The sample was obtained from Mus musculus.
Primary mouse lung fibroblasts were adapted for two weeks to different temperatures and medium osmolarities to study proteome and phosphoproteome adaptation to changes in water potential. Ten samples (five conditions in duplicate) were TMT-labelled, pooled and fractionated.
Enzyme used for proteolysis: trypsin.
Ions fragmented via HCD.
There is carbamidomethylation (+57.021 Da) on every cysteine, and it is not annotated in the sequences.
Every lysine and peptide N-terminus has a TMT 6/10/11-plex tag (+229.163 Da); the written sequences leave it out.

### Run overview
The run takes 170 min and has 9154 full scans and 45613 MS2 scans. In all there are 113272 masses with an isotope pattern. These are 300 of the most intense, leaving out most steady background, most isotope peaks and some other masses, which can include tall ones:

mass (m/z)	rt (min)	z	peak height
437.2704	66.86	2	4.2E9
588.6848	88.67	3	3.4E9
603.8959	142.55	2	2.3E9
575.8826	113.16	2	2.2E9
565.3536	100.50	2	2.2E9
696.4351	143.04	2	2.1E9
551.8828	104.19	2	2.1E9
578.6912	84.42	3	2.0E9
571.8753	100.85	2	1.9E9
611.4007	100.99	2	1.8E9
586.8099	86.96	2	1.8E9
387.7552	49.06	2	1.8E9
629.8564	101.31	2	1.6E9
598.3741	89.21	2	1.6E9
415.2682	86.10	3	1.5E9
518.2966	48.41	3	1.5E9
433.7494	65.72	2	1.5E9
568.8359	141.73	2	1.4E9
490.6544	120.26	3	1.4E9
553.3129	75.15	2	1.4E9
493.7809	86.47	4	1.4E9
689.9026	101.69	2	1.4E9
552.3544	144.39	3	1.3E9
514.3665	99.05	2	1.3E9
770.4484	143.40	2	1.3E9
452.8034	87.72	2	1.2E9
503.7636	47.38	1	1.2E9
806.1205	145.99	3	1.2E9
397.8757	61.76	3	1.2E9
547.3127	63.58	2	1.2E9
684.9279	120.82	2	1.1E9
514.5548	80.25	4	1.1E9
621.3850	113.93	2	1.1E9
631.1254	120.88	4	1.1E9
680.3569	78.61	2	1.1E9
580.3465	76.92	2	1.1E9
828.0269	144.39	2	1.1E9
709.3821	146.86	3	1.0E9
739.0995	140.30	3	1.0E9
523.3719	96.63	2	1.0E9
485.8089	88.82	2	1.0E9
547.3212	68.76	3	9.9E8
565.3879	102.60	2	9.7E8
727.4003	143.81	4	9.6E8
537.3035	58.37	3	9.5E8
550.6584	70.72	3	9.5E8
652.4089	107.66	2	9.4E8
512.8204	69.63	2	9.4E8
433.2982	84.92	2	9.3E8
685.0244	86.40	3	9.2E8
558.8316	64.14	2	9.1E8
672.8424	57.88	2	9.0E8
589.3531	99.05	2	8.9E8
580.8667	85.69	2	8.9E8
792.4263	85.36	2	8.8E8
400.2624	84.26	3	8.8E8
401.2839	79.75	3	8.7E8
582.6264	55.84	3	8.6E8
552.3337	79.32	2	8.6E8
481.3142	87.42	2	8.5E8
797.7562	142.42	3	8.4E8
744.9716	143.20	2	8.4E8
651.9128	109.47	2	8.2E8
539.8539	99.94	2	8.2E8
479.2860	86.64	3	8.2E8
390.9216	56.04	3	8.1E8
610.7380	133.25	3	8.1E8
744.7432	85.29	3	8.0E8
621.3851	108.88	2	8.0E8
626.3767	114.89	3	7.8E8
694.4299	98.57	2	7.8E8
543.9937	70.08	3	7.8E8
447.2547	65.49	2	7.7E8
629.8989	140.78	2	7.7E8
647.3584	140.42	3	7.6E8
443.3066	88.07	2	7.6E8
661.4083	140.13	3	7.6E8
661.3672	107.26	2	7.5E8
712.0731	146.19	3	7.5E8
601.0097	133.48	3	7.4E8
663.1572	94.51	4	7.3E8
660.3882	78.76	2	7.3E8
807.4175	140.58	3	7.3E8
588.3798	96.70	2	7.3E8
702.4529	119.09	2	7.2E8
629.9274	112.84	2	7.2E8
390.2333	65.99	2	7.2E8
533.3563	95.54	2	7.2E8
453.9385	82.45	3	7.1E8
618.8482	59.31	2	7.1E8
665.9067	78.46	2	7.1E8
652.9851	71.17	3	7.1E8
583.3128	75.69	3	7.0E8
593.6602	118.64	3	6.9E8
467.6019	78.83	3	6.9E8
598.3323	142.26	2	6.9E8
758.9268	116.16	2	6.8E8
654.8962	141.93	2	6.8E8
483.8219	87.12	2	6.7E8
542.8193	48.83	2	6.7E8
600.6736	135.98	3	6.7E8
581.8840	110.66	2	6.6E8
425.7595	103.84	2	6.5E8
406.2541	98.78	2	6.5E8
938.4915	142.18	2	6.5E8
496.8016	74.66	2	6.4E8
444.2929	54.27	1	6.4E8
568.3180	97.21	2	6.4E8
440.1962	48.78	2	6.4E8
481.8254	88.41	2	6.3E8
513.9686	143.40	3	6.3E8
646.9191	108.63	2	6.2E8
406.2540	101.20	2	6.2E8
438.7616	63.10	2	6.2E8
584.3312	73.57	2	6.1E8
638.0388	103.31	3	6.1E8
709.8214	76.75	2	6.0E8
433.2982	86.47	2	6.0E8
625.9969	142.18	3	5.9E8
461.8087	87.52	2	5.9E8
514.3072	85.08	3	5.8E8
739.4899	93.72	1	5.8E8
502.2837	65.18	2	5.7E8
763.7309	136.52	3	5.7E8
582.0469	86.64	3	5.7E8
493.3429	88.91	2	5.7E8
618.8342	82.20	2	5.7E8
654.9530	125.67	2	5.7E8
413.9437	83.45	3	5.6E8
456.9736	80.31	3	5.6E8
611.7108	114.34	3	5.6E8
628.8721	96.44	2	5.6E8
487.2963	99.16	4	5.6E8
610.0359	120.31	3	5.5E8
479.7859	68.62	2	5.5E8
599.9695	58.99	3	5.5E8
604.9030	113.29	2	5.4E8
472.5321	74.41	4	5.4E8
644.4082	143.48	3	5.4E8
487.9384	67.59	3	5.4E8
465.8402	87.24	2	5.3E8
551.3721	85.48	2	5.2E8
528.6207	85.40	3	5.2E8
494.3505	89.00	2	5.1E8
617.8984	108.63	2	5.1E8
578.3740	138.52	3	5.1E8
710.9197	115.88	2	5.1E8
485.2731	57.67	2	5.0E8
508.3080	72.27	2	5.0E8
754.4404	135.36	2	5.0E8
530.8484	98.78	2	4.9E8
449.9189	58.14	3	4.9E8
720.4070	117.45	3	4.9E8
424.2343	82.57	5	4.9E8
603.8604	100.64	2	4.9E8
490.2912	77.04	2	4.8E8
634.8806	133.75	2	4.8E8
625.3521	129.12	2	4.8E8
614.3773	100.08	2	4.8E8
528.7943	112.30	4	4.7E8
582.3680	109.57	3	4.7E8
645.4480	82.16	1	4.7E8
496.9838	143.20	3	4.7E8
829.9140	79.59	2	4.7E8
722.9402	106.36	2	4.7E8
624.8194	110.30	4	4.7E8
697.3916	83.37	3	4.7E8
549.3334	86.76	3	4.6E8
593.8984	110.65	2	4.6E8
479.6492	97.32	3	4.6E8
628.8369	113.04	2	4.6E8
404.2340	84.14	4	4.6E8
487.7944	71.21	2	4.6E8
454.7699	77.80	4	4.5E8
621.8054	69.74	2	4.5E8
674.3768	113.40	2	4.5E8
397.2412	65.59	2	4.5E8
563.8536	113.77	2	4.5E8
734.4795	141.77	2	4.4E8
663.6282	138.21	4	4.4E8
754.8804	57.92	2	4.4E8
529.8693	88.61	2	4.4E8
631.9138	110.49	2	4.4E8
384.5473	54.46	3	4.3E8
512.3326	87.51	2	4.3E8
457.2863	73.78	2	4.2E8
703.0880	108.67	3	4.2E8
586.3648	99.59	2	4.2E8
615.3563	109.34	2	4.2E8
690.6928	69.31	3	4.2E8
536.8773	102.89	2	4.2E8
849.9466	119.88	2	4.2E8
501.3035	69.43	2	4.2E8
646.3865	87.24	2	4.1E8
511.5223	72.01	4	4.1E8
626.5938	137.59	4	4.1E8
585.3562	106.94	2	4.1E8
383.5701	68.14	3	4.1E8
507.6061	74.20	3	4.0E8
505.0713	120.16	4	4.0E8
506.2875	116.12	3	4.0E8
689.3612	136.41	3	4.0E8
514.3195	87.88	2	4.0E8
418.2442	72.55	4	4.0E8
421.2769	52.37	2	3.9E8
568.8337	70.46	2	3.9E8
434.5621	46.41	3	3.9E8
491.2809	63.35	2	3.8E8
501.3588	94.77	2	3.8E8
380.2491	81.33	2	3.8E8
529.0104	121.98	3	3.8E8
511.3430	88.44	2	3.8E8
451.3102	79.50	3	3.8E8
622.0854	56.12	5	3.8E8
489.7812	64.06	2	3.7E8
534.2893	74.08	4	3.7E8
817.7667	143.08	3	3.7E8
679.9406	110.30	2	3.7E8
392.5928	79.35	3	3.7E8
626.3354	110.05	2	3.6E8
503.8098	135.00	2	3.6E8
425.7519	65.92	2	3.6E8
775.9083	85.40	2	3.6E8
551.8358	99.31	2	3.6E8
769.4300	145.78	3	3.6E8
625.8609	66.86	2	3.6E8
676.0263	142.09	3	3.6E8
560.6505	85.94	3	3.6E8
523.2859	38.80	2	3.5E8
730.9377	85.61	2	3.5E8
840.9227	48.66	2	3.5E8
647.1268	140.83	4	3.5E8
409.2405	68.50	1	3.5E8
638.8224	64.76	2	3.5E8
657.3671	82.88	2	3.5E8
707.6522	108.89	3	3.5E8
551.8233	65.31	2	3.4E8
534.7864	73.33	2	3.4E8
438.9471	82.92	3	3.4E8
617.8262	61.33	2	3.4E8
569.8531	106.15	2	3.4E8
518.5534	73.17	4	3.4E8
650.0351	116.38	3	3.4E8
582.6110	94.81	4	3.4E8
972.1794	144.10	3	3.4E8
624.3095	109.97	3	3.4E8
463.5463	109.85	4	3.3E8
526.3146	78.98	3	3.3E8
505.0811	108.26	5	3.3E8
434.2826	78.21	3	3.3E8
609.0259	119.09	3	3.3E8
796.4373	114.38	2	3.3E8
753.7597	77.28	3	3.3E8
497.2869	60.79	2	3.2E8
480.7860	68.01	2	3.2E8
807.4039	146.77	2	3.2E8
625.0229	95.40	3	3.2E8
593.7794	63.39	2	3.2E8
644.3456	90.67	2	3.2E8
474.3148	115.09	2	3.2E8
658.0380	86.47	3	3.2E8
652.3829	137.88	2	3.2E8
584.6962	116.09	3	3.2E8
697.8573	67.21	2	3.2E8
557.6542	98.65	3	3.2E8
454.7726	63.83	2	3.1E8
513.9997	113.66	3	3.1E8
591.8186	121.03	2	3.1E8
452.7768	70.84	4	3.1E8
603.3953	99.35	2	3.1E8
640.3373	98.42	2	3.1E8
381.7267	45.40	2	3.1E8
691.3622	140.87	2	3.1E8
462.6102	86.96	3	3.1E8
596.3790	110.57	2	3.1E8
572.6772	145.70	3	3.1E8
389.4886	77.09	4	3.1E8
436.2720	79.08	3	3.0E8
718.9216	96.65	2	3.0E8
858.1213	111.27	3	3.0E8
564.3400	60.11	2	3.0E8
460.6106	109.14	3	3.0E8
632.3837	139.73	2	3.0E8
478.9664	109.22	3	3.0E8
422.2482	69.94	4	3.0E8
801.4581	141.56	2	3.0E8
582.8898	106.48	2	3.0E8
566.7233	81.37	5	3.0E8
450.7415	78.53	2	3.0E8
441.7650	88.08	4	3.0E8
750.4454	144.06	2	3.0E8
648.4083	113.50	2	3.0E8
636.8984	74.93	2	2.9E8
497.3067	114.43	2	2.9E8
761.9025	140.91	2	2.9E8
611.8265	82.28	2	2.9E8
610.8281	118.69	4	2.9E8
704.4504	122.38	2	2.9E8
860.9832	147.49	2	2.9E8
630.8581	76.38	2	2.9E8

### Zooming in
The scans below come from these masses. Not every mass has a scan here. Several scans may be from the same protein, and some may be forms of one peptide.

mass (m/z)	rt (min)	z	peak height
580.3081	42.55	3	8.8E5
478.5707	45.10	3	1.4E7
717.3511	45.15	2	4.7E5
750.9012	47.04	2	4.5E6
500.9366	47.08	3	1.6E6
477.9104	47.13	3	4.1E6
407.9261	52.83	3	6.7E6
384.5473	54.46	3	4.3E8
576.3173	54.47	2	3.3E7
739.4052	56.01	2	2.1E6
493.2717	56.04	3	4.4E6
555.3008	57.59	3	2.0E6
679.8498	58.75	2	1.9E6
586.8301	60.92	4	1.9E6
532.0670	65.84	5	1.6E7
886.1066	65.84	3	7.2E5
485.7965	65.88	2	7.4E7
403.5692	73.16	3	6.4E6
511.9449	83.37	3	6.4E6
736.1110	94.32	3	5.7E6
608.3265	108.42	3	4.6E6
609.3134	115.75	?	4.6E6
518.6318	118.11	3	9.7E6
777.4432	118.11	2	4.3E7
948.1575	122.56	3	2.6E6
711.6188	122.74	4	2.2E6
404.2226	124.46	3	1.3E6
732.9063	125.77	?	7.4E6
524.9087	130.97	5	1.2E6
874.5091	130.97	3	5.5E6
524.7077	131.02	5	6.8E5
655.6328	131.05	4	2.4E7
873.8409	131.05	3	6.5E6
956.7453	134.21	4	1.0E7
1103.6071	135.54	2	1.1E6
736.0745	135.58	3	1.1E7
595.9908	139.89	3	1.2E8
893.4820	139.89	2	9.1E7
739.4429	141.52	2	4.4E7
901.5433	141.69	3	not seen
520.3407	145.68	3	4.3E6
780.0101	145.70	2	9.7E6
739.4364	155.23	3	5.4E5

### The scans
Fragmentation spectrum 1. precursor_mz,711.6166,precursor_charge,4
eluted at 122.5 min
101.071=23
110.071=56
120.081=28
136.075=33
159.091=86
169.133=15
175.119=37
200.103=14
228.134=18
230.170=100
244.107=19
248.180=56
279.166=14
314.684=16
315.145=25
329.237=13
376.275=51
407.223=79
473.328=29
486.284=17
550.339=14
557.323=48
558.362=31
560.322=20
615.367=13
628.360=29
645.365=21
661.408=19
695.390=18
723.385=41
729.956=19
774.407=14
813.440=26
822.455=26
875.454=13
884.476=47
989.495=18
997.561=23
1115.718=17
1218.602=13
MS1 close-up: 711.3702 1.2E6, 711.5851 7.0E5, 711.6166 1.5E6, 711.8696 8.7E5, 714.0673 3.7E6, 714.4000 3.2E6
Ranking:
- AQGAAQGAIWGAVVDTQNTEQTLQR picked at isotope +1 (80%)
- AQGAAQGAIWGAVVDTQ[+0.9840]NTEQTLQR (10%)
The 1 Da shift has two readings: isotope or deamidation.
Labelled peaks for the first candidate: 101.07 is Imm-Q; 159.09 is Imm-W; 175.12 is y1; 200.10 is GAA internal; 228.13 is GAV internal; 230.17 is intact tag; 315.15 is WGA internal; 486.28 is b3; 557.32 is b4; 628.36 is b5; 645.37 is y5; 774.41 is y6; 813.44 is b7; 875.45 is y7; 884.48 is b8; 989.50 is y8; 997.56 is b9; 1218.60 is y10

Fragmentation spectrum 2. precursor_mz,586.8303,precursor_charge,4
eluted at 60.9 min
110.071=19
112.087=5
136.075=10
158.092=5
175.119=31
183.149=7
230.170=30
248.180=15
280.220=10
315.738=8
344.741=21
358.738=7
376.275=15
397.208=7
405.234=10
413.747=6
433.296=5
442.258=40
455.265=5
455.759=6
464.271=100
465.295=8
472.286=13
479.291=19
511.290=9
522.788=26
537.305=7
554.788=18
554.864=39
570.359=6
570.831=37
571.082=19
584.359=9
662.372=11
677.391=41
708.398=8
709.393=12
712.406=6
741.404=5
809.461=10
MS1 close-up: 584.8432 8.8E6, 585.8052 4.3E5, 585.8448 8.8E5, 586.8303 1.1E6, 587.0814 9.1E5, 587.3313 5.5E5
Ranking:
- KEM[+15.9949]GTPLADTPTRPVTR (90%)
Labelled peaks: 112.09 is Imm-R-NH3; 158.09 is y1-NH3; 175.12 is y1; 230.17 is intact tag; 358.74 is b2^2+; 397.21 is PLAD internal; 405.23 is y7-NH3^2+; 413.75 is y7^2+; 455.27 is y4-NH3; 455.76 is y8-NH3^2+; 464.27 is y8^2+; 472.29 is y4; 511.29 is b5^2+; 570.83 is precursor-CH4SO^4+; 571.08 is precursor-CH4SO^4+ M+1; 662.37 is y12^2+; 709.39 is b9^2+; 712.41 is y6-NH3; 741.40 is y14^2+; 809.46 is y7-NH3

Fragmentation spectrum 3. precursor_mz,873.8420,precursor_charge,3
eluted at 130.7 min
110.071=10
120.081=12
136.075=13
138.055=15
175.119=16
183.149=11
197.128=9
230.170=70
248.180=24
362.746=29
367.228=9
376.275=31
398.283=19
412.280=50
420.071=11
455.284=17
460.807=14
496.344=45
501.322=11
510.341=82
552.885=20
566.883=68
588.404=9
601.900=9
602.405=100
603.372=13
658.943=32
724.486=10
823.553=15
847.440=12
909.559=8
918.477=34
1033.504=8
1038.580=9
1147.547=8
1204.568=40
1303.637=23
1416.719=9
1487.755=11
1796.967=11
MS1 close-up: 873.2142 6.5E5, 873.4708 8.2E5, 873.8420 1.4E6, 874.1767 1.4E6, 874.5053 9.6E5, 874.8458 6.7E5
Ranking:
- HKVPVIALVGNDAGWTQISR (99%)
Labelled peaks: 110.07 is Imm-H; 175.12 is y1; 197.13 is VP internal; 230.17 is intact tag; 362.75 is b2^2+; 367.23 is b1; 412.28 is b3^2+; 460.81 is b4^2+; 510.34 is b5^2+; 566.88 is b6^2+; 602.41 is b7^2+; 658.94 is b8^2+; 724.49 is b2; 823.55 is b3; 847.44 is y7; 918.48 is y8; 1033.50 is y9; 1147.55 is y10; 1204.57 is y11; 1303.64 is y12; 1416.72 is y13; 1487.76 is y14; 1796.97 is y17

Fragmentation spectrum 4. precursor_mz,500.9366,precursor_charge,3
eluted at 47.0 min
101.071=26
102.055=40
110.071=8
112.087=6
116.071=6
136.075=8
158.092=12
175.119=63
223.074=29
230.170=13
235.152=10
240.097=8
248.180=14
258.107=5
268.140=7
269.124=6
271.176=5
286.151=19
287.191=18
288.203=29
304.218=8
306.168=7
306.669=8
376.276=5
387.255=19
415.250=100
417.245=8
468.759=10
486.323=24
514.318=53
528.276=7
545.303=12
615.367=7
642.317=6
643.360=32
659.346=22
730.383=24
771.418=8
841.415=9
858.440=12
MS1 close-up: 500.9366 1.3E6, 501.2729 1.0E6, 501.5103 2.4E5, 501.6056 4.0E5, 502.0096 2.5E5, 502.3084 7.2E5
Ranking:
- GQVEQANQELR (99%)
Labelled peaks: 101.07 is Imm-Q; 102.06 is Imm-E; 112.09 is Imm-R-NH3; 158.09 is y1-NH3; 175.12 is y1; 230.17 is intact tag; 240.10 is EQ-H2O internal; 258.11 is EQ internal; 271.18 is y2-NH3; 287.19 is b1; 288.20 is y2; 387.26 is a2; 415.25 is b2; 417.25 is y3; 486.32 is a3; 514.32 is b3; 528.28 is y4-NH3; 545.30 is y4; 615.37 is a4; 642.32 is y5-NH3; 643.36 is b4; 659.35 is y5; 730.38 is y6; 771.42 is b5; 841.42 is y7-NH3; 858.44 is y7

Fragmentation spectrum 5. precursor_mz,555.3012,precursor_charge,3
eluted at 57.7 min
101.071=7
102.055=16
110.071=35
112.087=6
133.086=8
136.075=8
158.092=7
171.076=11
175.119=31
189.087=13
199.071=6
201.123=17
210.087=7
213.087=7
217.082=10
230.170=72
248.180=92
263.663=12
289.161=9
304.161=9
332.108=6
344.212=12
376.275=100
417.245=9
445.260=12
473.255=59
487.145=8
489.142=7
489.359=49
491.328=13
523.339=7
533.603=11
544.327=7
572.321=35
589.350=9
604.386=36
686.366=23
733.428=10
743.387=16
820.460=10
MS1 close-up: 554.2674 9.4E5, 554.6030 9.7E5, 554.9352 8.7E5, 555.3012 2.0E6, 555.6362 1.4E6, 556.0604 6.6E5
Ranking:
- NEVNGTSEDIK (99%)
Labelled peaks: 102.06 is Imm-E; 171.08 is TS-H2O internal; 189.09 is TS internal; 199.07 is SE-H2O internal; 217.08 is SE internal; 230.17 is intact tag; 332.11 is SED internal; 344.21 is b1; 376.28 is y1; 445.26 is a2; 473.26 is b2; 489.36 is y2; 544.33 is a3; 572.32 is b3; 604.39 is y3; 686.37 is b4; 733.43 is y4; 743.39 is b5; 820.46 is y5

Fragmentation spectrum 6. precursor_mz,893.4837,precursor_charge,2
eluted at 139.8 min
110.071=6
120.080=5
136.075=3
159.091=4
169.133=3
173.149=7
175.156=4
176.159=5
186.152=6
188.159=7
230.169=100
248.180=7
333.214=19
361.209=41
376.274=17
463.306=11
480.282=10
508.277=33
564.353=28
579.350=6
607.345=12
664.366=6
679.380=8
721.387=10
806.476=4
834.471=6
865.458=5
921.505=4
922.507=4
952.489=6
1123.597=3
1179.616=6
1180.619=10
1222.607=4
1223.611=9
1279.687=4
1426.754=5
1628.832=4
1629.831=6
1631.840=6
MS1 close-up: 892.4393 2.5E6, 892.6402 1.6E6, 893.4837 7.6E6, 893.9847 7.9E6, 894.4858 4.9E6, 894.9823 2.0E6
Ranking:
- MFVGGLSWDTSK (99%)
Labelled peaks: 120.08 is Imm-F; 159.09 is Imm-W; 230.17 is intact tag; 333.21 is a1; 361.21 is b1; 376.27 is y1; 463.31 is y2; 480.28 is a2; 508.28 is b2; 564.35 is y3; 579.35 is a3; 607.35 is b3; 664.37 is b4; 679.38 is y4; 721.39 is b5; 806.48 is a6; 834.47 is b6; 865.46 is y5; 921.51 is b7; 922.51 is b7 M+1; 952.49 is y6; 1179.62 is y9; 1222.61 is b9

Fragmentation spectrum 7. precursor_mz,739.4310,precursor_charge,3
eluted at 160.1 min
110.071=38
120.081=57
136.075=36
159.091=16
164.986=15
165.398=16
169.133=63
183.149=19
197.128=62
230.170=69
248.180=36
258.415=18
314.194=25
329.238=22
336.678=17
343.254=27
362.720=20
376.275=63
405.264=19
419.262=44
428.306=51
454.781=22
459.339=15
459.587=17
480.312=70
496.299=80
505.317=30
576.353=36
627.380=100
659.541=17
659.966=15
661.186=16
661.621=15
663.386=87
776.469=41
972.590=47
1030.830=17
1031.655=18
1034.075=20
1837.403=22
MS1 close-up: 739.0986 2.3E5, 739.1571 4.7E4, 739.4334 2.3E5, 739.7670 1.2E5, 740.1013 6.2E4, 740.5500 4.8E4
Ranking: no peptide assigned

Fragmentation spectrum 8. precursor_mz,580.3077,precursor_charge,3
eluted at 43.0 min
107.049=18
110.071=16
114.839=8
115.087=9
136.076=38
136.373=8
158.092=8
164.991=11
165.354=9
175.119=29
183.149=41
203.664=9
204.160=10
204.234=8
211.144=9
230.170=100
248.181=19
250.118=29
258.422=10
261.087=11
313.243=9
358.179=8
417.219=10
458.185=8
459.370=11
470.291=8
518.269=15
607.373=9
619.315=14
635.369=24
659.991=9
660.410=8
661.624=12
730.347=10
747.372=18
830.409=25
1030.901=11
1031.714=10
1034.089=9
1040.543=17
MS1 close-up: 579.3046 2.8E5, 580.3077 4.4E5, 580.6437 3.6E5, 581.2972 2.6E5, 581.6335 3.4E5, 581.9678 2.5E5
Ranking: unassigned

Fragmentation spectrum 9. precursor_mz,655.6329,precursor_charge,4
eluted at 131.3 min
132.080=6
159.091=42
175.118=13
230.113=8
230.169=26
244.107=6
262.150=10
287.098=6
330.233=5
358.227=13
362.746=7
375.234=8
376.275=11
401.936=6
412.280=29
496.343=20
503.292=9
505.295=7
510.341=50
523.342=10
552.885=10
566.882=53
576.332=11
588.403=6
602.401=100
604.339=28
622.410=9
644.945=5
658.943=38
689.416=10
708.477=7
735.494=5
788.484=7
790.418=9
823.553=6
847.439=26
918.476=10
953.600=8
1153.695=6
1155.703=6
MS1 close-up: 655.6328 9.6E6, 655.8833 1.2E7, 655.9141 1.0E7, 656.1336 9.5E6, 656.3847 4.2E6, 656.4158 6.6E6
The same neutral mass as scan 3, at another charge. The peaks in common include that scan's b3^2+, b5^2+, b6^2+, b7^2+, b8^2+, y1, y7 and y8.
Ranking:
- HKVPVIALVGNDAGWTQISR (99%)
Labelled peaks: 159.09 is Imm-W; 175.12 is y1; 230.11 is TQ internal; 230.17 is intact tag; 244.11 is GW internal; 262.15 is y2; 287.10 is GND internal; 362.75 is b2^2+; 375.23 is y3; 401.94 is b7^3+; 412.28 is b3^2+; 503.29 is y4; 510.34 is b5^2+; 566.88 is b6^2+; 602.40 is b7^2+; 604.34 is y5; 658.94 is b8^2+; 708.48 is b9^2+; 790.42 is y6; 823.55 is b3; 847.44 is y7; 918.48 is y8

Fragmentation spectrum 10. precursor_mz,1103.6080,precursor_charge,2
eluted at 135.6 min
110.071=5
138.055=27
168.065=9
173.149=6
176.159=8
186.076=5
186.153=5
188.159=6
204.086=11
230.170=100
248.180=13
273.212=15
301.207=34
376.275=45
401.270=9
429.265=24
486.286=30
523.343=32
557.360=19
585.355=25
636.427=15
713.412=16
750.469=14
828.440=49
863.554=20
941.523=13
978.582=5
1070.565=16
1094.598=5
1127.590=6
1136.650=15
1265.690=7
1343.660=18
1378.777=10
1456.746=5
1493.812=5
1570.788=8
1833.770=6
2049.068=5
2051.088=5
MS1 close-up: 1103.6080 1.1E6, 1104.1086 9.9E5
Ranking:
- AQGVQDLEGTDLNLFK (99%)
Labelled peaks: 230.17 is intact tag; 273.21 is a1; 301.21 is b1; 376.28 is y1; 401.27 is a2; 429.27 is b2; 486.29 is b3; 523.34 is y2; 557.36 is a4; 585.36 is b4; 636.43 is y3; 713.41 is b5; 750.47 is y4; 828.44 is b6; 863.55 is y5; 941.52 is b7; 978.58 is y6; 1070.57 is b8; 1094.60 is precursor-H2O^2+; 1127.59 is b9; 1136.65 is y8; 1265.69 is y9; 1343.66 is b11; 1378.78 is y10; 1456.75 is b12; 1493.81 is y11; 1570.79 is b13

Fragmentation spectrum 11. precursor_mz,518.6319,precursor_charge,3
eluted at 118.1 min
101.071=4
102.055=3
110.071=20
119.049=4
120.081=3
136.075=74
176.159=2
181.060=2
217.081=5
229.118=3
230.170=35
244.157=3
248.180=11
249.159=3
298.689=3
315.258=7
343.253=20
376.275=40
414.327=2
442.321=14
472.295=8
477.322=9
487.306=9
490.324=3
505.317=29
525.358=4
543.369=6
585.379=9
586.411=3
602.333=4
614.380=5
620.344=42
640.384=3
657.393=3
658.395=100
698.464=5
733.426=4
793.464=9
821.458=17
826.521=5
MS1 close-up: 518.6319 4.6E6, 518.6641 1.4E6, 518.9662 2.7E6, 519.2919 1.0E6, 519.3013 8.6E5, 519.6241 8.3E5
Ranking:
- LVTDYLDEK (99%)
Labelled peaks: 102.06 is Imm-E; 136.08 is Imm-Y; 217.08 is TD internal; 229.12 is LD internal; 230.17 is intact tag; 244.16 is y2-H2O^2+; 315.26 is a1; 343.25 is b1; 376.28 is y1; 414.33 is a2; 442.32 is b2; 487.31 is y2-H2O; 505.32 is y2; 525.36 is b3-H2O; 543.37 is b3; 602.33 is y3-H2O; 620.34 is y3; 640.38 is b4-H2O; 658.40 is b4; 733.43 is y4; 793.46 is a5; 821.46 is b5

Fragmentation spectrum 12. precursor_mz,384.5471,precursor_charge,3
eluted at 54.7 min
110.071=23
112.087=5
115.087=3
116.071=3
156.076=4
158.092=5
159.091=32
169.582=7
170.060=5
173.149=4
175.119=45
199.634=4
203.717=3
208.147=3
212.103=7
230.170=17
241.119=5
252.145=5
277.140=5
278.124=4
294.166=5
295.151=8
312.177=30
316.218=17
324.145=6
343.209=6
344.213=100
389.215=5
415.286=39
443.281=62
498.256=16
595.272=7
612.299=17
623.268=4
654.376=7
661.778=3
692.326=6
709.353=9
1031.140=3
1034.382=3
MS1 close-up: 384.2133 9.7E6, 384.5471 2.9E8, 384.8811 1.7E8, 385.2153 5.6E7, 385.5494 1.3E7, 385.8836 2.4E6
Ranking:
- NVPNWHR (99%)
Labelled peaks: 110.07 is Imm-H; 112.09 is Imm-R-NH3; 158.09 is y1-NH3; 159.09 is Imm-W; 175.12 is y1; 212.10 is PN internal; 230.17 is intact tag; 241.12 is y3-NH3^2+; 294.17 is y2-H2O; 295.15 is y2-NH3; 312.18 is y2; 316.22 is a1; 324.15 is WH internal; 344.21 is b1; 415.29 is a2; 443.28 is b2; 498.26 is y3; 595.27 is y4-NH3; 612.30 is y4; 654.38 is b4; 692.33 is y5-NH3; 709.35 is y5

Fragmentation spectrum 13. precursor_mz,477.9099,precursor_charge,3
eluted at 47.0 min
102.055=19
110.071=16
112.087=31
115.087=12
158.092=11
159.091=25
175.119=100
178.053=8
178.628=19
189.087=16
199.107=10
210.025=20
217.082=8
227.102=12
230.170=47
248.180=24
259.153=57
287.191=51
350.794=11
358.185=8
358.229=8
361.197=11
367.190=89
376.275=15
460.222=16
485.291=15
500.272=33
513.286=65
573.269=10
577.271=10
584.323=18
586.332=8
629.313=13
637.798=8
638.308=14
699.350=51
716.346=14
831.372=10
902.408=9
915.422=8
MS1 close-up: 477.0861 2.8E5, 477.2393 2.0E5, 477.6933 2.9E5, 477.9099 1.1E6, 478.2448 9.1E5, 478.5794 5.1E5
Ranking:
- GPEADSEWRR (99%)
Labelled peaks: 102.06 is Imm-E; 112.09 is Imm-R-NH3; 158.09 is y1-NH3; 159.09 is Imm-W; 175.12 is y1; 189.09 is SE-CO internal; 199.11 is PE-CO internal; 217.08 is SE internal; 227.10 is PE internal; 230.17 is intact tag; 259.15 is y3^2+; 287.19 is b1; 358.19 is y5-H2O^2+; 367.19 is y5^2+; 460.22 is y7^2+; 485.29 is a3; 500.27 is y3-NH3; 513.29 is b3; 573.27 is y9^2+; 584.32 is b4; 699.35 is b5; 716.35 is y5-NH3; 831.37 is y6-NH3; 902.41 is y7-NH3; 915.42 is b7

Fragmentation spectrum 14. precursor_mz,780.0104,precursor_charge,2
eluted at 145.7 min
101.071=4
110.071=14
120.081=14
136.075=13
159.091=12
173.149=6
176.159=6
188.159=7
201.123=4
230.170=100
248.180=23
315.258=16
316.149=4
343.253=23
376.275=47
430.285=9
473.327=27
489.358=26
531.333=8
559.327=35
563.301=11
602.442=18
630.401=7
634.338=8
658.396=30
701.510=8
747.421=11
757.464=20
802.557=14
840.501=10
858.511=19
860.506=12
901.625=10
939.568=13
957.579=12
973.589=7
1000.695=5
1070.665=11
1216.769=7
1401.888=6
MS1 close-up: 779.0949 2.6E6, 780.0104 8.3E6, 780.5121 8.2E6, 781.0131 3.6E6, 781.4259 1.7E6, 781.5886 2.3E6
Ranking:
- LSEVVTVILK (99%)
Labelled peaks: 201.12 is VT internal; 230.17 is intact tag; 315.26 is a1; 316.15 is SEV internal; 343.25 is b1; 376.28 is y1; 430.29 is b2; 489.36 is y2; 531.33 is a3; 559.33 is b3; 602.44 is y3; 630.40 is a4; 658.40 is b4; 701.51 is y4; 757.46 is b5; 802.56 is y5; 840.50 is b6-H2O; 858.51 is b6; 901.63 is y6; 939.57 is b7-H2O; 957.58 is b7; 1000.70 is y7; 1070.67 is b8; 1216.77 is y9

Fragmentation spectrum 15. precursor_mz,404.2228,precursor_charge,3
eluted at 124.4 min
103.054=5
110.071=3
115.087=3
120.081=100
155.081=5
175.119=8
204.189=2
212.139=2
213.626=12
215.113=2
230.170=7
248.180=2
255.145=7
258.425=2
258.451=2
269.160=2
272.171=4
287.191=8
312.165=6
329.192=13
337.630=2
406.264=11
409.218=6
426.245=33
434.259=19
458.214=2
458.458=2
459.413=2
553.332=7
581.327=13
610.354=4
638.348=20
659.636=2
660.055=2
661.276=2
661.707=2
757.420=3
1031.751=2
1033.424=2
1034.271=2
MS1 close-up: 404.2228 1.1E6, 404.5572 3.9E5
Ranking:
- GFFGFPGPR (99%)
Labelled peaks: 120.08 is Imm-F; 155.08 is PG internal; 175.12 is y1; 213.63 is y4^2+; 230.17 is intact tag; 255.15 is y2-NH3; 272.17 is y2; 287.19 is b1; 312.17 is y3-NH3; 329.19 is y3; 406.26 is a2; 409.22 is y4-NH3; 426.25 is y4; 434.26 is b2; 553.33 is a3; 581.33 is b3; 610.35 is a4; 638.35 is b4

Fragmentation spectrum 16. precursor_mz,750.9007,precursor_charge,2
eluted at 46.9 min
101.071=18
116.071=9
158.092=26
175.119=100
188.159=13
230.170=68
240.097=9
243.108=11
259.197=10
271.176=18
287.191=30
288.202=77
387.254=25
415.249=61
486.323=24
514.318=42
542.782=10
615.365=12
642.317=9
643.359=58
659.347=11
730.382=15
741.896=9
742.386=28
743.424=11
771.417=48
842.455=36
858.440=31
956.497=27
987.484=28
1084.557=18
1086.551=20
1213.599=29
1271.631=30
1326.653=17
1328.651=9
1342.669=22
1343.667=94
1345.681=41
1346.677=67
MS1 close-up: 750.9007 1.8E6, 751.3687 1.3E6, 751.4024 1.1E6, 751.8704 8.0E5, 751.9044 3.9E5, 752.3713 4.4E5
The same neutral mass as scan 4, in a different charge state and at about the same time. Recurring here: that scan's b3, b4, b5, y1, y2, y5, y6 and y7.
Ranking:
- GQVEQANQELR (99%)
Labelled peaks: 101.07 is Imm-Q; 158.09 is y1-NH3; 175.12 is y1; 230.17 is intact tag; 243.11 is NQ internal; 259.20 is a1; 271.18 is y2-NH3; 287.19 is b1; 288.20 is y2; 387.25 is a2; 415.25 is b2; 486.32 is a3; 514.32 is b3; 615.37 is a4; 642.32 is y5-NH3; 643.36 is b4; 659.35 is y5; 730.38 is y6; 741.90 is precursor-H2O^2+; 742.39 is precursor-NH3^2+; 743.42 is a5; 771.42 is b5; 842.46 is b6; 858.44 is y7; 956.50 is b7; 987.48 is y8; 1084.56 is b8; 1086.55 is y9; 1213.60 is b9

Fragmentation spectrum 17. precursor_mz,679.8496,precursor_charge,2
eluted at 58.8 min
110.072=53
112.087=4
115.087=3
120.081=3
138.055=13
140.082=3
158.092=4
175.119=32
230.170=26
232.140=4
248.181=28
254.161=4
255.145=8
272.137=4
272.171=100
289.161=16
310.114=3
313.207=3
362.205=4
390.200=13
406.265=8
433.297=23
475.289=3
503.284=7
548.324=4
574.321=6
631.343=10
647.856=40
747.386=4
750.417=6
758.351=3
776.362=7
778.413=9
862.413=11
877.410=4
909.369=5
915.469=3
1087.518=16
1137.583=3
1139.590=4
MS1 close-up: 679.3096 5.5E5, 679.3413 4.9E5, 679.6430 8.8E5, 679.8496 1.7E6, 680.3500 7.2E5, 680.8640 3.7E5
Ranking:
- CIAGFHGDPR (90%)
Labelled peaks: 110.07 is Imm-H; 112.09 is Imm-R-NH3; 120.08 is Imm-F; 158.09 is y1-NH3; 175.12 is y1; 230.17 is intact tag; 254.16 is y2-H2O; 255.15 is y2-NH3; 272.17 is y2; 310.11 is HGD internal; 362.21 is a1; 390.20 is b1; 475.29 is a2; 503.28 is b2; 574.32 is b3; 631.34 is b4; 750.42 is a5; 778.41 is b5; 915.47 is b6; 1087.52 is b8

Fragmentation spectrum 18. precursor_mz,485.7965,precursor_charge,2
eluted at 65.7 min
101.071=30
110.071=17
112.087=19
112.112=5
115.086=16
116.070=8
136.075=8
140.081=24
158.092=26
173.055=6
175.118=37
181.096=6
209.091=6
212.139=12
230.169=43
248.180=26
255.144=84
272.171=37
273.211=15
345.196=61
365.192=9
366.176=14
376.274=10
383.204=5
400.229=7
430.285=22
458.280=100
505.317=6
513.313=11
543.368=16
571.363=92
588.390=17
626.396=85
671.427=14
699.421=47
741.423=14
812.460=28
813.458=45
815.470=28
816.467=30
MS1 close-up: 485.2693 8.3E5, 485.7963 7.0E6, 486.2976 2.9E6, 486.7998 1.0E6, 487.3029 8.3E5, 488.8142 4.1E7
Ranking:
- DIGAIPR (30%)
Labelled peaks: 112.09 is Imm-R-NH3; 158.09 is y1-NH3; 175.12 is y1; 230.17 is intact tag; 255.14 is y2-NH3; 272.17 is y2; 345.20 is b1; 430.29 is a2; 458.28 is b2; 513.31 is y5; 626.40 is y6; 671.43 is a5; 699.42 is b5

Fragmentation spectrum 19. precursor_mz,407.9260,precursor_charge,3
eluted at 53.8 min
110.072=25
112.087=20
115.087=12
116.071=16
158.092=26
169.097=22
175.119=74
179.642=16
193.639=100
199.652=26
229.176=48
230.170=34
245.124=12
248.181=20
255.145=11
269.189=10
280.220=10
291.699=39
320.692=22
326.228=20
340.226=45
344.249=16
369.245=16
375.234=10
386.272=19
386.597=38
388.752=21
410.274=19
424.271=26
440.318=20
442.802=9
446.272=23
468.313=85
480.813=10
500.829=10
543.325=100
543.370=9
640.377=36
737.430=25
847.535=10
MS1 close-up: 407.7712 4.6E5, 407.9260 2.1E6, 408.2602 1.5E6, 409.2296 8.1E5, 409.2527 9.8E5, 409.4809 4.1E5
Ranking:
- RVPPPALSR (99%)
Labelled peaks: 112.09 is Imm-R-NH3; 158.09 is y1-NH3; 169.10 is PA internal; 175.12 is y1; 193.64 is b1^2+; 230.17 is intact tag; 245.12 is y2-NH3; 291.70 is b3^2+; 320.69 is y6^2+; 340.23 is b4^2+; 375.23 is y3; 386.27 is b1; 388.75 is b5^2+; 424.27 is b6^2+; 446.27 is y4; 468.31 is b2-NH3; 480.81 is b7^2+; 543.33 is y5; 640.38 is y6; 737.43 is y7; 847.54 is b6

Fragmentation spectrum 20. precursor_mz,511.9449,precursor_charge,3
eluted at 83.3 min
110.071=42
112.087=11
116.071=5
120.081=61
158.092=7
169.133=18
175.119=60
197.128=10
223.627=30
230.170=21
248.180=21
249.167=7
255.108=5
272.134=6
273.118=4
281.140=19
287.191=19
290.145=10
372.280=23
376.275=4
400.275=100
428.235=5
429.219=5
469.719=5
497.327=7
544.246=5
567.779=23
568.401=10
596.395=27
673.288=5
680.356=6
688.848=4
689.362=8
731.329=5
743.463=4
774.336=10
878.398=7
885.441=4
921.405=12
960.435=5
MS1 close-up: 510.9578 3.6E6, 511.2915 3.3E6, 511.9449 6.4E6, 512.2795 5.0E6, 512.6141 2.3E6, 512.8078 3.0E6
Ranking:
- GIPVFTEDRDR (99%)
Labelled peaks: 112.09 is Imm-R-NH3; 120.08 is Imm-F; 158.09 is y1-NH3; 169.13 is PV-CO internal; 175.12 is y1; 197.13 is PV internal; 223.63 is y3^2+; 230.17 is intact tag; 272.13 is y2-H2O; 273.12 is y2-NH3; 281.14 is y4^2+; 287.19 is b1; 290.15 is y2; 372.28 is a2; 400.28 is b2; 428.24 is y3-H2O; 429.22 is y3-NH3; 469.72 is y7^2+; 497.33 is b3; 544.25 is y4-NH3; 567.78 is y9^2+; 568.40 is a4; 596.40 is b4; 673.29 is y5-NH3; 680.36 is b10^2+; 743.46 is b5; 774.34 is y6-NH3; 921.41 is y7-NH3

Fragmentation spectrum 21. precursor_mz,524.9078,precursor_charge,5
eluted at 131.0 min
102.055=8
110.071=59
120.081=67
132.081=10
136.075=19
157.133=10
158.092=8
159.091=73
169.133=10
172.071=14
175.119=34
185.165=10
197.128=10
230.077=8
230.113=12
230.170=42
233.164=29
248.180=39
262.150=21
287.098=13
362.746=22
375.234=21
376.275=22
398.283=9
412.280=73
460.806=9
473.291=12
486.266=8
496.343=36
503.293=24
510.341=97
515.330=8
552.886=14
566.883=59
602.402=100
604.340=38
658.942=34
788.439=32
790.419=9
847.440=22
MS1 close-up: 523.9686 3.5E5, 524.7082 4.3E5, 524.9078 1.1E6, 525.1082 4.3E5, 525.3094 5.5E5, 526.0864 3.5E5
Ranking:
- HKVPVIALVGNDAGWTQISR picked at isotope +1 (98%)
Labelled peaks: 110.07 is Imm-H; 158.09 is y1-NH3; 159.09 is Imm-W; 169.13 is VP-CO internal; 172.07 is GN internal; 175.12 is y1; 197.13 is VP internal; 230.08 is ND internal; 230.11 is TQ internal; 230.17 is intact tag; 262.15 is y2; 287.10 is GND internal; 362.75 is b2^2+; 375.23 is y3; 412.28 is b3^2+; 460.81 is b4^2+; 486.27 is y4-NH3; 503.29 is y4; 510.34 is b5^2+; 566.88 is b6^2+; 602.40 is b7^2+; 604.34 is y5; 658.94 is b8^2+; 790.42 is y6; 847.44 is y7

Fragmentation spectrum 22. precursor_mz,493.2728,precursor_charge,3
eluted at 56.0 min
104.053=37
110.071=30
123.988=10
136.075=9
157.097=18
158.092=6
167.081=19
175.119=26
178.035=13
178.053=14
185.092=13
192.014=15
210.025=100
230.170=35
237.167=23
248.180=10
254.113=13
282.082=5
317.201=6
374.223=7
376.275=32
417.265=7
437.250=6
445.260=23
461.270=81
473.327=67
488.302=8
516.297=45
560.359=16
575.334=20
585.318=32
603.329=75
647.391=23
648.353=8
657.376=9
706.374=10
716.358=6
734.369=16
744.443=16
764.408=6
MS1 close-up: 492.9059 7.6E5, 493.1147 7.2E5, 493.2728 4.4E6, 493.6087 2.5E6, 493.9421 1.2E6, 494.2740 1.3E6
Ranking:
- SGAASMPSSPK (99%)
Labelled peaks: 104.05 is Imm-M; 157.10 is PS-CO internal; 167.08 is PS-H2O internal; 185.09 is PS internal; 230.17 is intact tag; 237.17 is y2^2+; 317.20 is b1; 374.22 is b2; 376.28 is y1; 417.27 is a3; 445.26 is b3; 473.33 is y2; 488.30 is a4; 516.30 is b4; 560.36 is y3; 575.33 is a5; 585.32 is b5-H2O; 603.33 is b5; 647.39 is y4; 706.37 is a6; 716.36 is b6-H2O; 734.37 is b6; 744.44 is y5

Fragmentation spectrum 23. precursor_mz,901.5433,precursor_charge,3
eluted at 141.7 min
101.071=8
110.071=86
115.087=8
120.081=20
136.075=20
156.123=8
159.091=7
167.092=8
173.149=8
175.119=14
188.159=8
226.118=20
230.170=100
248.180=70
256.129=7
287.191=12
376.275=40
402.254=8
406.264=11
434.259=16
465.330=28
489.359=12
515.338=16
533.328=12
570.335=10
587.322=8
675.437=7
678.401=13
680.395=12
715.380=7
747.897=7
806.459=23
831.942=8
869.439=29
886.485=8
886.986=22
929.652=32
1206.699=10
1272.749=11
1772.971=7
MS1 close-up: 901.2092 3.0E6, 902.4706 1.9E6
Ranking:
- GFVFITFKEEDPVKK picked at isotope +2 (90%)
Labelled peaks: 120.08 is Imm-F; 230.17 is intact tag; 287.19 is b1; 376.28 is y1; 406.26 is a2; 434.26 is b2; 465.33 is y4^2+; 533.33 is b3; 680.40 is b4; 886.49 is b11^2+; 886.99 is b11^2+ M+1; 929.65 is y4

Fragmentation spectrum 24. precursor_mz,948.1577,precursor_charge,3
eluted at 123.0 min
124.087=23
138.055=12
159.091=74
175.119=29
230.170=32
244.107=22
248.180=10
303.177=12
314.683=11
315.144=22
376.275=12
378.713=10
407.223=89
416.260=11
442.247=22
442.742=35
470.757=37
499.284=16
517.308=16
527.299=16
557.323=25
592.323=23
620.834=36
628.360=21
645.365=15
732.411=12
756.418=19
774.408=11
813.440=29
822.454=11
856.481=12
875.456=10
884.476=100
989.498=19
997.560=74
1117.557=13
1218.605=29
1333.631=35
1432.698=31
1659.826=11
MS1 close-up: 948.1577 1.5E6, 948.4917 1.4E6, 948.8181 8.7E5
Ranking:
- AQGAAQGAIWGAVVDTQNTEQTLQR (99%)
Labelled peaks: 159.09 is Imm-W; 175.12 is y1; 230.17 is intact tag; 244.11 is WG internal; 303.18 is y2; 315.14 is WGA internal; 416.26 is y3; 517.31 is y4; 557.32 is b4; 628.36 is b5; 645.37 is y5; 756.42 is b6; 774.41 is y6; 813.44 is b7; 856.48 is a8; 875.46 is y7; 884.48 is b8; 989.50 is y8; 997.56 is b9; 1117.56 is y9; 1218.61 is y10; 1333.63 is y11; 1432.70 is y12; 1659.83 is y15

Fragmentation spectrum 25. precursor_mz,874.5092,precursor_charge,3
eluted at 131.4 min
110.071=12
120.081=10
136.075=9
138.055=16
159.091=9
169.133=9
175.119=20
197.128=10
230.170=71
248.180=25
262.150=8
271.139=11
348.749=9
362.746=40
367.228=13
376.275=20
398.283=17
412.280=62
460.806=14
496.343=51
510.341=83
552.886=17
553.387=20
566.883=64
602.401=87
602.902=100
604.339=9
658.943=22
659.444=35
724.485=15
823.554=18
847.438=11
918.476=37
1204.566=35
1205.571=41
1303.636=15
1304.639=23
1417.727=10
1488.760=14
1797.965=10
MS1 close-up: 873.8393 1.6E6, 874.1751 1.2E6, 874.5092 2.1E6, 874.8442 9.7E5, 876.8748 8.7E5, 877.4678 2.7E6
Ranking:
- HKVPVIALVGNDAGWTQISR picked at isotope +2 (99%)
Labelled peaks: 110.07 is Imm-H; 159.09 is Imm-W; 169.13 is VP-CO internal; 175.12 is y1; 197.13 is VP internal; 230.17 is intact tag; 262.15 is y2; 271.14 is VGN internal; 362.75 is b2^2+; 367.23 is b1; 412.28 is b3^2+; 460.81 is b4^2+; 510.34 is b5^2+; 566.88 is b6^2+; 602.40 is b7^2+; 602.90 is b7^2+ M+1; 604.34 is y5; 658.94 is b8^2+; 659.44 is b8^2+ M+1; 724.49 is b2; 823.55 is b3; 847.44 is y7; 918.48 is y8; 1204.57 is y11; 1205.57 is y11 M+1; 1303.64 is y12; 1304.64 is y12 M+1

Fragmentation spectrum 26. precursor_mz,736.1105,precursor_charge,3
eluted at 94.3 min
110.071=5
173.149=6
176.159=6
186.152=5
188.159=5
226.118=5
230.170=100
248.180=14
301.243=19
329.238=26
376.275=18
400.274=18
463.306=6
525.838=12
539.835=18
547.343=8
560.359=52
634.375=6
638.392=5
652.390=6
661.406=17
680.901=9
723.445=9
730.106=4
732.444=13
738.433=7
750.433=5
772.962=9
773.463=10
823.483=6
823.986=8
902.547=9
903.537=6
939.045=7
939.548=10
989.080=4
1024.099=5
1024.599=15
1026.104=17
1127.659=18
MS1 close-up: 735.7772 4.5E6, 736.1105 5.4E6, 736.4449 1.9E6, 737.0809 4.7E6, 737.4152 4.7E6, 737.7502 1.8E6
Ranking:
- VAFSSKPQGLATPSK picked at isotope +1 (99%)
Labelled peaks: 226.12 is PQ internal; 230.17 is intact tag; 301.24 is a1; 329.24 is b1; 376.28 is y1; 400.27 is b2; 463.31 is y2; 539.84 is b6^2+; 547.34 is b3; 560.36 is y3; 634.38 is b4; 652.39 is b8^2+; 661.41 is y4; 680.90 is b9^2+; 730.11 is precursor-NH3^3+; 732.44 is y5; 772.96 is b11^2+; 773.46 is b11^2+ M+1; 823.48 is b12^2+; 823.99 is b12^2+ M+1; 902.55 is y7; 939.05 is y14^2+; 939.55 is y14^2+ M+1; 1127.66 is y9

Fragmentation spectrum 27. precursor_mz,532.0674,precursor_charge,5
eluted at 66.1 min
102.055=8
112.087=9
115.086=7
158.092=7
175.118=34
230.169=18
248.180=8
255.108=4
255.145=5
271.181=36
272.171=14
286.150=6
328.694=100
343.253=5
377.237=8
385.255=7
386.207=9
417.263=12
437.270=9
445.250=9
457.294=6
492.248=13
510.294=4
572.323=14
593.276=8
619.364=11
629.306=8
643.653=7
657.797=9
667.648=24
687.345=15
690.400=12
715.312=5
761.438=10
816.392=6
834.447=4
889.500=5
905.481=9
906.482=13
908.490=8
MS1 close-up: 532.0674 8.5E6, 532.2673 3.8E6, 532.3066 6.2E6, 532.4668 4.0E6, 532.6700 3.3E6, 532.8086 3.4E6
Ranking:
- LGGDDEERESSLRPDDDRIPR (99%)
Labelled peaks: 102.06 is Imm-E; 112.09 is Imm-R-NH3; 158.09 is y1-NH3; 175.12 is y1; 230.17 is intact tag; 255.15 is y2-NH3; 271.18 is y4^2+; 272.17 is y2; 286.15 is ER internal; 328.69 is y5^2+; 343.25 is b1; 385.26 is y3; 386.21 is y6^2+; 457.29 is b3; 492.25 is y8^2+; 572.32 is b4; 629.31 is b15^3+; 667.65 is b16^3+; 687.35 is b5; 816.39 is b6
Likely co-fragmented peptide: FIEAAQR/2 at m/z 532.31, with 445.25 is y4; 619.36 is b3; 690.40 is b4; 761.44 is b5; 889.50 is b6

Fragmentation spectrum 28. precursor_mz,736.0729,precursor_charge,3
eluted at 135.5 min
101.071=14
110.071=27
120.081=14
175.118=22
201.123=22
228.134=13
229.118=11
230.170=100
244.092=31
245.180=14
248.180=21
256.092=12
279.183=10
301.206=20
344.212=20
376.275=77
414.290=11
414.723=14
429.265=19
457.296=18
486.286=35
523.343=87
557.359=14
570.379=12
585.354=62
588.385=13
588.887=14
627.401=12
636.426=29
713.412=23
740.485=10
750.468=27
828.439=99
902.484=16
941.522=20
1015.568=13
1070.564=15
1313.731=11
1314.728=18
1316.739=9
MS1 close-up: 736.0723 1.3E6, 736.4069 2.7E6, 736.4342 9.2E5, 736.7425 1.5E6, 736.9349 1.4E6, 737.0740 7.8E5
The same neutral mass as scan 10, at another charge and at about the same time. Recurring here: scan 10's b5, b6, b7, b8, y1, y2, y3 and y4.
Ranking:
- AQGVQDLEGTDLNLFK (99%)
Labelled peaks: 101.07 is Imm-Q; 120.08 is Imm-F; 201.12 is DL-CO internal; 228.13 is VQ internal; 229.12 is DL internal; 230.17 is intact tag; 244.09 is QD internal; 301.21 is b1; 376.28 is y1; 429.27 is b2; 486.29 is b3; 523.34 is y2; 557.36 is a4; 585.35 is b4; 636.43 is y3; 713.41 is b5; 750.47 is y4; 828.44 is b6; 941.52 is b7; 1070.56 is b8
Likely co-fragmented peptide: NLLGLGQQMLR/2 at m/z 736.44, with 175.12 is y1; 457.30 is b2; 570.38 is b3; 627.40 is b4; 740.49 is b5; 902.48 is y8; 1015.57 is y9

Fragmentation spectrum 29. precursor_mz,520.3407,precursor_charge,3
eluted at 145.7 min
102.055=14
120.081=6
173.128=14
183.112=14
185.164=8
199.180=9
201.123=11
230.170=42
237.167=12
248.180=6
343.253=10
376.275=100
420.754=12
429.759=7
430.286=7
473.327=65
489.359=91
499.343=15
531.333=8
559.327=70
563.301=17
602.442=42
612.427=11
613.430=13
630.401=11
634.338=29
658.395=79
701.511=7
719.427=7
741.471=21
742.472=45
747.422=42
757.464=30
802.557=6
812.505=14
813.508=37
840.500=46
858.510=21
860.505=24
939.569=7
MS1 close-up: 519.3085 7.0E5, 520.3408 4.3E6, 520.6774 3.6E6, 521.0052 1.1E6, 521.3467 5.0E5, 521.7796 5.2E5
The same neutral mass as scan 14, in a different charge state and at about the same time. Shared peaks include scan 14's b4, b5, b6, y1, y2, y3, y4 and y5.
Ranking:
- LSEVVTVILK (99%)
Labelled peaks: 102.06 is Imm-E; 173.13 is VT-CO internal; 183.11 is VT-H2O internal; 201.12 is VT internal; 230.17 is intact tag; 343.25 is b1; 376.28 is y1; 430.29 is b2; 489.36 is y2; 531.33 is a3; 559.33 is b3; 602.44 is y3; 630.40 is a4; 658.40 is b4; 701.51 is y4; 757.46 is b5; 802.56 is y5; 840.50 is b6-H2O; 858.51 is b6; 939.57 is b7-H2O

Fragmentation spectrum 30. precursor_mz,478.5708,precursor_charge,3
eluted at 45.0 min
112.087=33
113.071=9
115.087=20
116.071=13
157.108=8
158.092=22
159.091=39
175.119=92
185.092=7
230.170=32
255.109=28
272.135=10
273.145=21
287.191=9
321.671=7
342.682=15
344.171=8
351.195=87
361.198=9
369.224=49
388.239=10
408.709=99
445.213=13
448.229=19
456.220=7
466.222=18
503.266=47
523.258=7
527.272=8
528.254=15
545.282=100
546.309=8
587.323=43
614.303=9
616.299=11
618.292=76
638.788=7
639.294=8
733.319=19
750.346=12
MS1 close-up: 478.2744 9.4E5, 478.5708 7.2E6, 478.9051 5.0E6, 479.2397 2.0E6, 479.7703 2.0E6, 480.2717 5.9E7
Ranking:
- GTDDDRPSWR (99%)
Labelled peaks: 112.09 is Imm-R-NH3; 157.11 is y1-H2O; 158.09 is y1-NH3; 159.09 is Imm-W; 175.12 is y1; 185.09 is PS internal; 230.17 is intact tag; 272.14 is DR internal; 273.15 is y4^2+; 287.19 is b1; 342.68 is y5-NH3^2+; 344.17 is y2-NH3; 351.20 is y5^2+; 361.20 is y2; 388.24 is b2; 408.71 is y6^2+; 445.21 is b6^2+; 448.23 is y3; 456.22 is DRPS internal; 466.22 is y7^2+; 503.27 is b3; 527.27 is y4-H2O; 528.25 is y4-NH3; 545.28 is y4; 618.29 is b4; 733.32 is b5

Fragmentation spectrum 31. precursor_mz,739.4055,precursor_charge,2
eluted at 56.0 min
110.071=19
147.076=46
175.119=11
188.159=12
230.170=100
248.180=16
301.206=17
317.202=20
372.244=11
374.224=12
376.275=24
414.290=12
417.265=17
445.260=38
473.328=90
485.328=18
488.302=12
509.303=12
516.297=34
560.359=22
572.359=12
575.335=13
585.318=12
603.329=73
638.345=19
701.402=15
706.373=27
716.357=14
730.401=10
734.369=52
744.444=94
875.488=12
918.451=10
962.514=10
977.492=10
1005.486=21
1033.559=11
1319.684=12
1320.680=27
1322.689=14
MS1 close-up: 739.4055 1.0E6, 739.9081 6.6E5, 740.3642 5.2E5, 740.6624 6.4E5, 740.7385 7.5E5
The same neutral mass as scan 22, at another charge and at about the same time. Shared peaks include scan 22's b3, b4, b5, b6, y1, y2, y3 and y5.
Ranking:
- SGAASMPSSPK (99%)
Labelled peaks: 230.17 is intact tag; 317.20 is b1; 374.22 is b2; 376.28 is y1; 417.27 is a3; 445.26 is b3; 473.33 is y2; 488.30 is a4; 516.30 is b4; 560.36 is y3; 575.34 is a5; 585.32 is b5-H2O; 603.33 is b5; 706.37 is a6; 716.36 is b6-H2O; 730.40 is precursor-H2O^2+; 734.37 is b6; 744.44 is y5; 875.49 is y6; 918.45 is b8; 962.51 is y7; 977.49 is a9; 1005.49 is b9; 1033.56 is y8

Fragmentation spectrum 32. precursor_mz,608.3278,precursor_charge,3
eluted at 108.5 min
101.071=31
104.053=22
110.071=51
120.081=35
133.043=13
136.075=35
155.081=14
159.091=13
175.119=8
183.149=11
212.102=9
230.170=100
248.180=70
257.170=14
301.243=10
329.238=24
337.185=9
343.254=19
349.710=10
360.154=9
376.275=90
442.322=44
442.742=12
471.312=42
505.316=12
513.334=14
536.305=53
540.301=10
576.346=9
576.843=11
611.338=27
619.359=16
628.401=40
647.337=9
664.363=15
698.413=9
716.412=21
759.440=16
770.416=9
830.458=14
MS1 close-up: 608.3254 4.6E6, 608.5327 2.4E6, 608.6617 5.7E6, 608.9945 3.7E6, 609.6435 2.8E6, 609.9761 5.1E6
Ranking:
- VLWMQGSQQCK (99%)
Labelled peaks: 101.07 is Imm-Q; 104.05 is Imm-M; 133.04 is Imm-C(cam); 159.09 is Imm-W; 230.17 is intact tag; 301.24 is a1; 329.24 is b1; 376.28 is y1; 442.32 is b2; 536.31 is y2; 628.40 is b3; 647.34 is y3-NH3; 664.36 is y3; 759.44 is b4

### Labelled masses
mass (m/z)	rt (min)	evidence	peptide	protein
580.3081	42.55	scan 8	not assigned	-
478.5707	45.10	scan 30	GTDDDRPSWR	Eif3a
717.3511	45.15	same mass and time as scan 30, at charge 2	GTDDDRPSWR	Eif3a
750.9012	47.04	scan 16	GQVEQANQELR	Lamb2
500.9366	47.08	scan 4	GQVEQANQELR	Lamb2
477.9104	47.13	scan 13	GPEADSEWRR	Eif3a
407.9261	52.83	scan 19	RVPPPALSR	Eif3a
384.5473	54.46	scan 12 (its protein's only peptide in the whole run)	NVPNWHR	Ran (rests on one peptide)
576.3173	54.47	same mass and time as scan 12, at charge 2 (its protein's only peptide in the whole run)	NVPNWHR	Ran (rests on one peptide)
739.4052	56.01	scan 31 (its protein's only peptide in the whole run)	SGAASMPSSPK	Phldb2 (rests on one peptide)
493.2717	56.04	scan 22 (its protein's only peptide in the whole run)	SGAASMPSSPK	Phldb2 (rests on one peptide)
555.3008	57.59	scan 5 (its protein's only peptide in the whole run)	NEVNGTSEDIK	Luc7l3 (rests on one peptide)
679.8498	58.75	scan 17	CIAGFHGDPR	Lamb2
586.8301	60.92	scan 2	KEM[+15.9949]GTPLADTPTRPVTR	Dpysl5
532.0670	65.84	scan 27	LGGDDEERESSLRPDDDRIPR	Eif3a
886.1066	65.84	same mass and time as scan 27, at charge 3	LGGDDEERESSLRPDDDRIPR	Eif3a
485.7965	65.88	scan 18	DIGAIPR (only a guess)	Dpysl5, if the peptide is right
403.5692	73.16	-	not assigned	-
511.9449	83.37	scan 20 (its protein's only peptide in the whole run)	GIPVFTEDRDR	Plxna4 (rests on one peptide)
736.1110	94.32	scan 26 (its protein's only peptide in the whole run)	VAFSSKPQGLATPSK picked at isotope +1	Hbegf (rests on one peptide)
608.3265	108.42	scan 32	VLWMQGSQQCK	Txnip
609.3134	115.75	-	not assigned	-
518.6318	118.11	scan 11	LVTDYLDEK	Tbcd
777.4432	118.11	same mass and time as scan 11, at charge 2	LVTDYLDEK	Tbcd
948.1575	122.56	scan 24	AQGAAQGAIWGAVVDTQNTEQTLQR	Lamb2
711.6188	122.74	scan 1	AQGAAQGAIWGAVVDTQNTEQTLQR picked at isotope +1 (uncertain)	Lamb2
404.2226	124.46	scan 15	GFFGFPGPR	Hax1
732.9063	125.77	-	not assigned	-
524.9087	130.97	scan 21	HKVPVIALVGNDAGWTQISR picked at isotope +1	Ilvbl
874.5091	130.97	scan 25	HKVPVIALVGNDAGWTQISR picked at isotope +2	Ilvbl
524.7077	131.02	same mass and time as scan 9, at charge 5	HKVPVIALVGNDAGWTQISR	Ilvbl
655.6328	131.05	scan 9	HKVPVIALVGNDAGWTQISR	Ilvbl
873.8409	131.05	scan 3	HKVPVIALVGNDAGWTQISR	Ilvbl
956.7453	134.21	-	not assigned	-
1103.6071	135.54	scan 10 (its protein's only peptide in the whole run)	AQGVQDLEGTDLNLFK	Hbegf (rests on one peptide)
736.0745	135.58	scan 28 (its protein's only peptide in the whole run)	AQGVQDLEGTDLNLFK	Hbegf (rests on one peptide)
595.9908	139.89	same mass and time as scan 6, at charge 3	MFVGGLSWDTSK	Hnrnpab
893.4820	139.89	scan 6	MFVGGLSWDTSK	Hnrnpab
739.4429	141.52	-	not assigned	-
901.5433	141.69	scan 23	GFVFITFKEEDPVKK picked at isotope +2	Hnrnpab
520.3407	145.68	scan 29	LSEVVTVILK	Tbcd
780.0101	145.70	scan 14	LSEVVTVILK	Tbcd
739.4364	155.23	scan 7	not assigned	-

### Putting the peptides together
- Scans 1, 4, 16, 17 and 24: 3 peptides of Laminin subunit beta-2 (Lamb2, Q61292). These scans cover residues 909-918, 1504-1514 and 1618-1642 of its 1799 residues.
- Scans 6 and 23: 2 peptides of Heterogeneous nuclear ribonucleoprotein A/B (Hnrnpab, Q99020). These scans cover residues 77-88 and 201-215 of its 285 residues.
- Scans 10, 26 and 28: 2 peptides of Proheparin-binding EGF-like growth factor (Hbegf, Q06186). These scans cover residues 58-88 of its 208 residues.
- Scans 11, 14 and 29: 2 peptides of Tubulin-specific chaperone D (Tbcd, Q8BYA0). These scans cover residues 439-448 and 644-652 of its 1196 residues.
- Scans 13, 19, 27 and 30: 4 peptides of Eukaryotic translation initiation factor 3 subunit A (Eif3a, P23116). These scans cover residues 902-911, 939-959, 981-990 and 1293-1301 of its 1344 residues.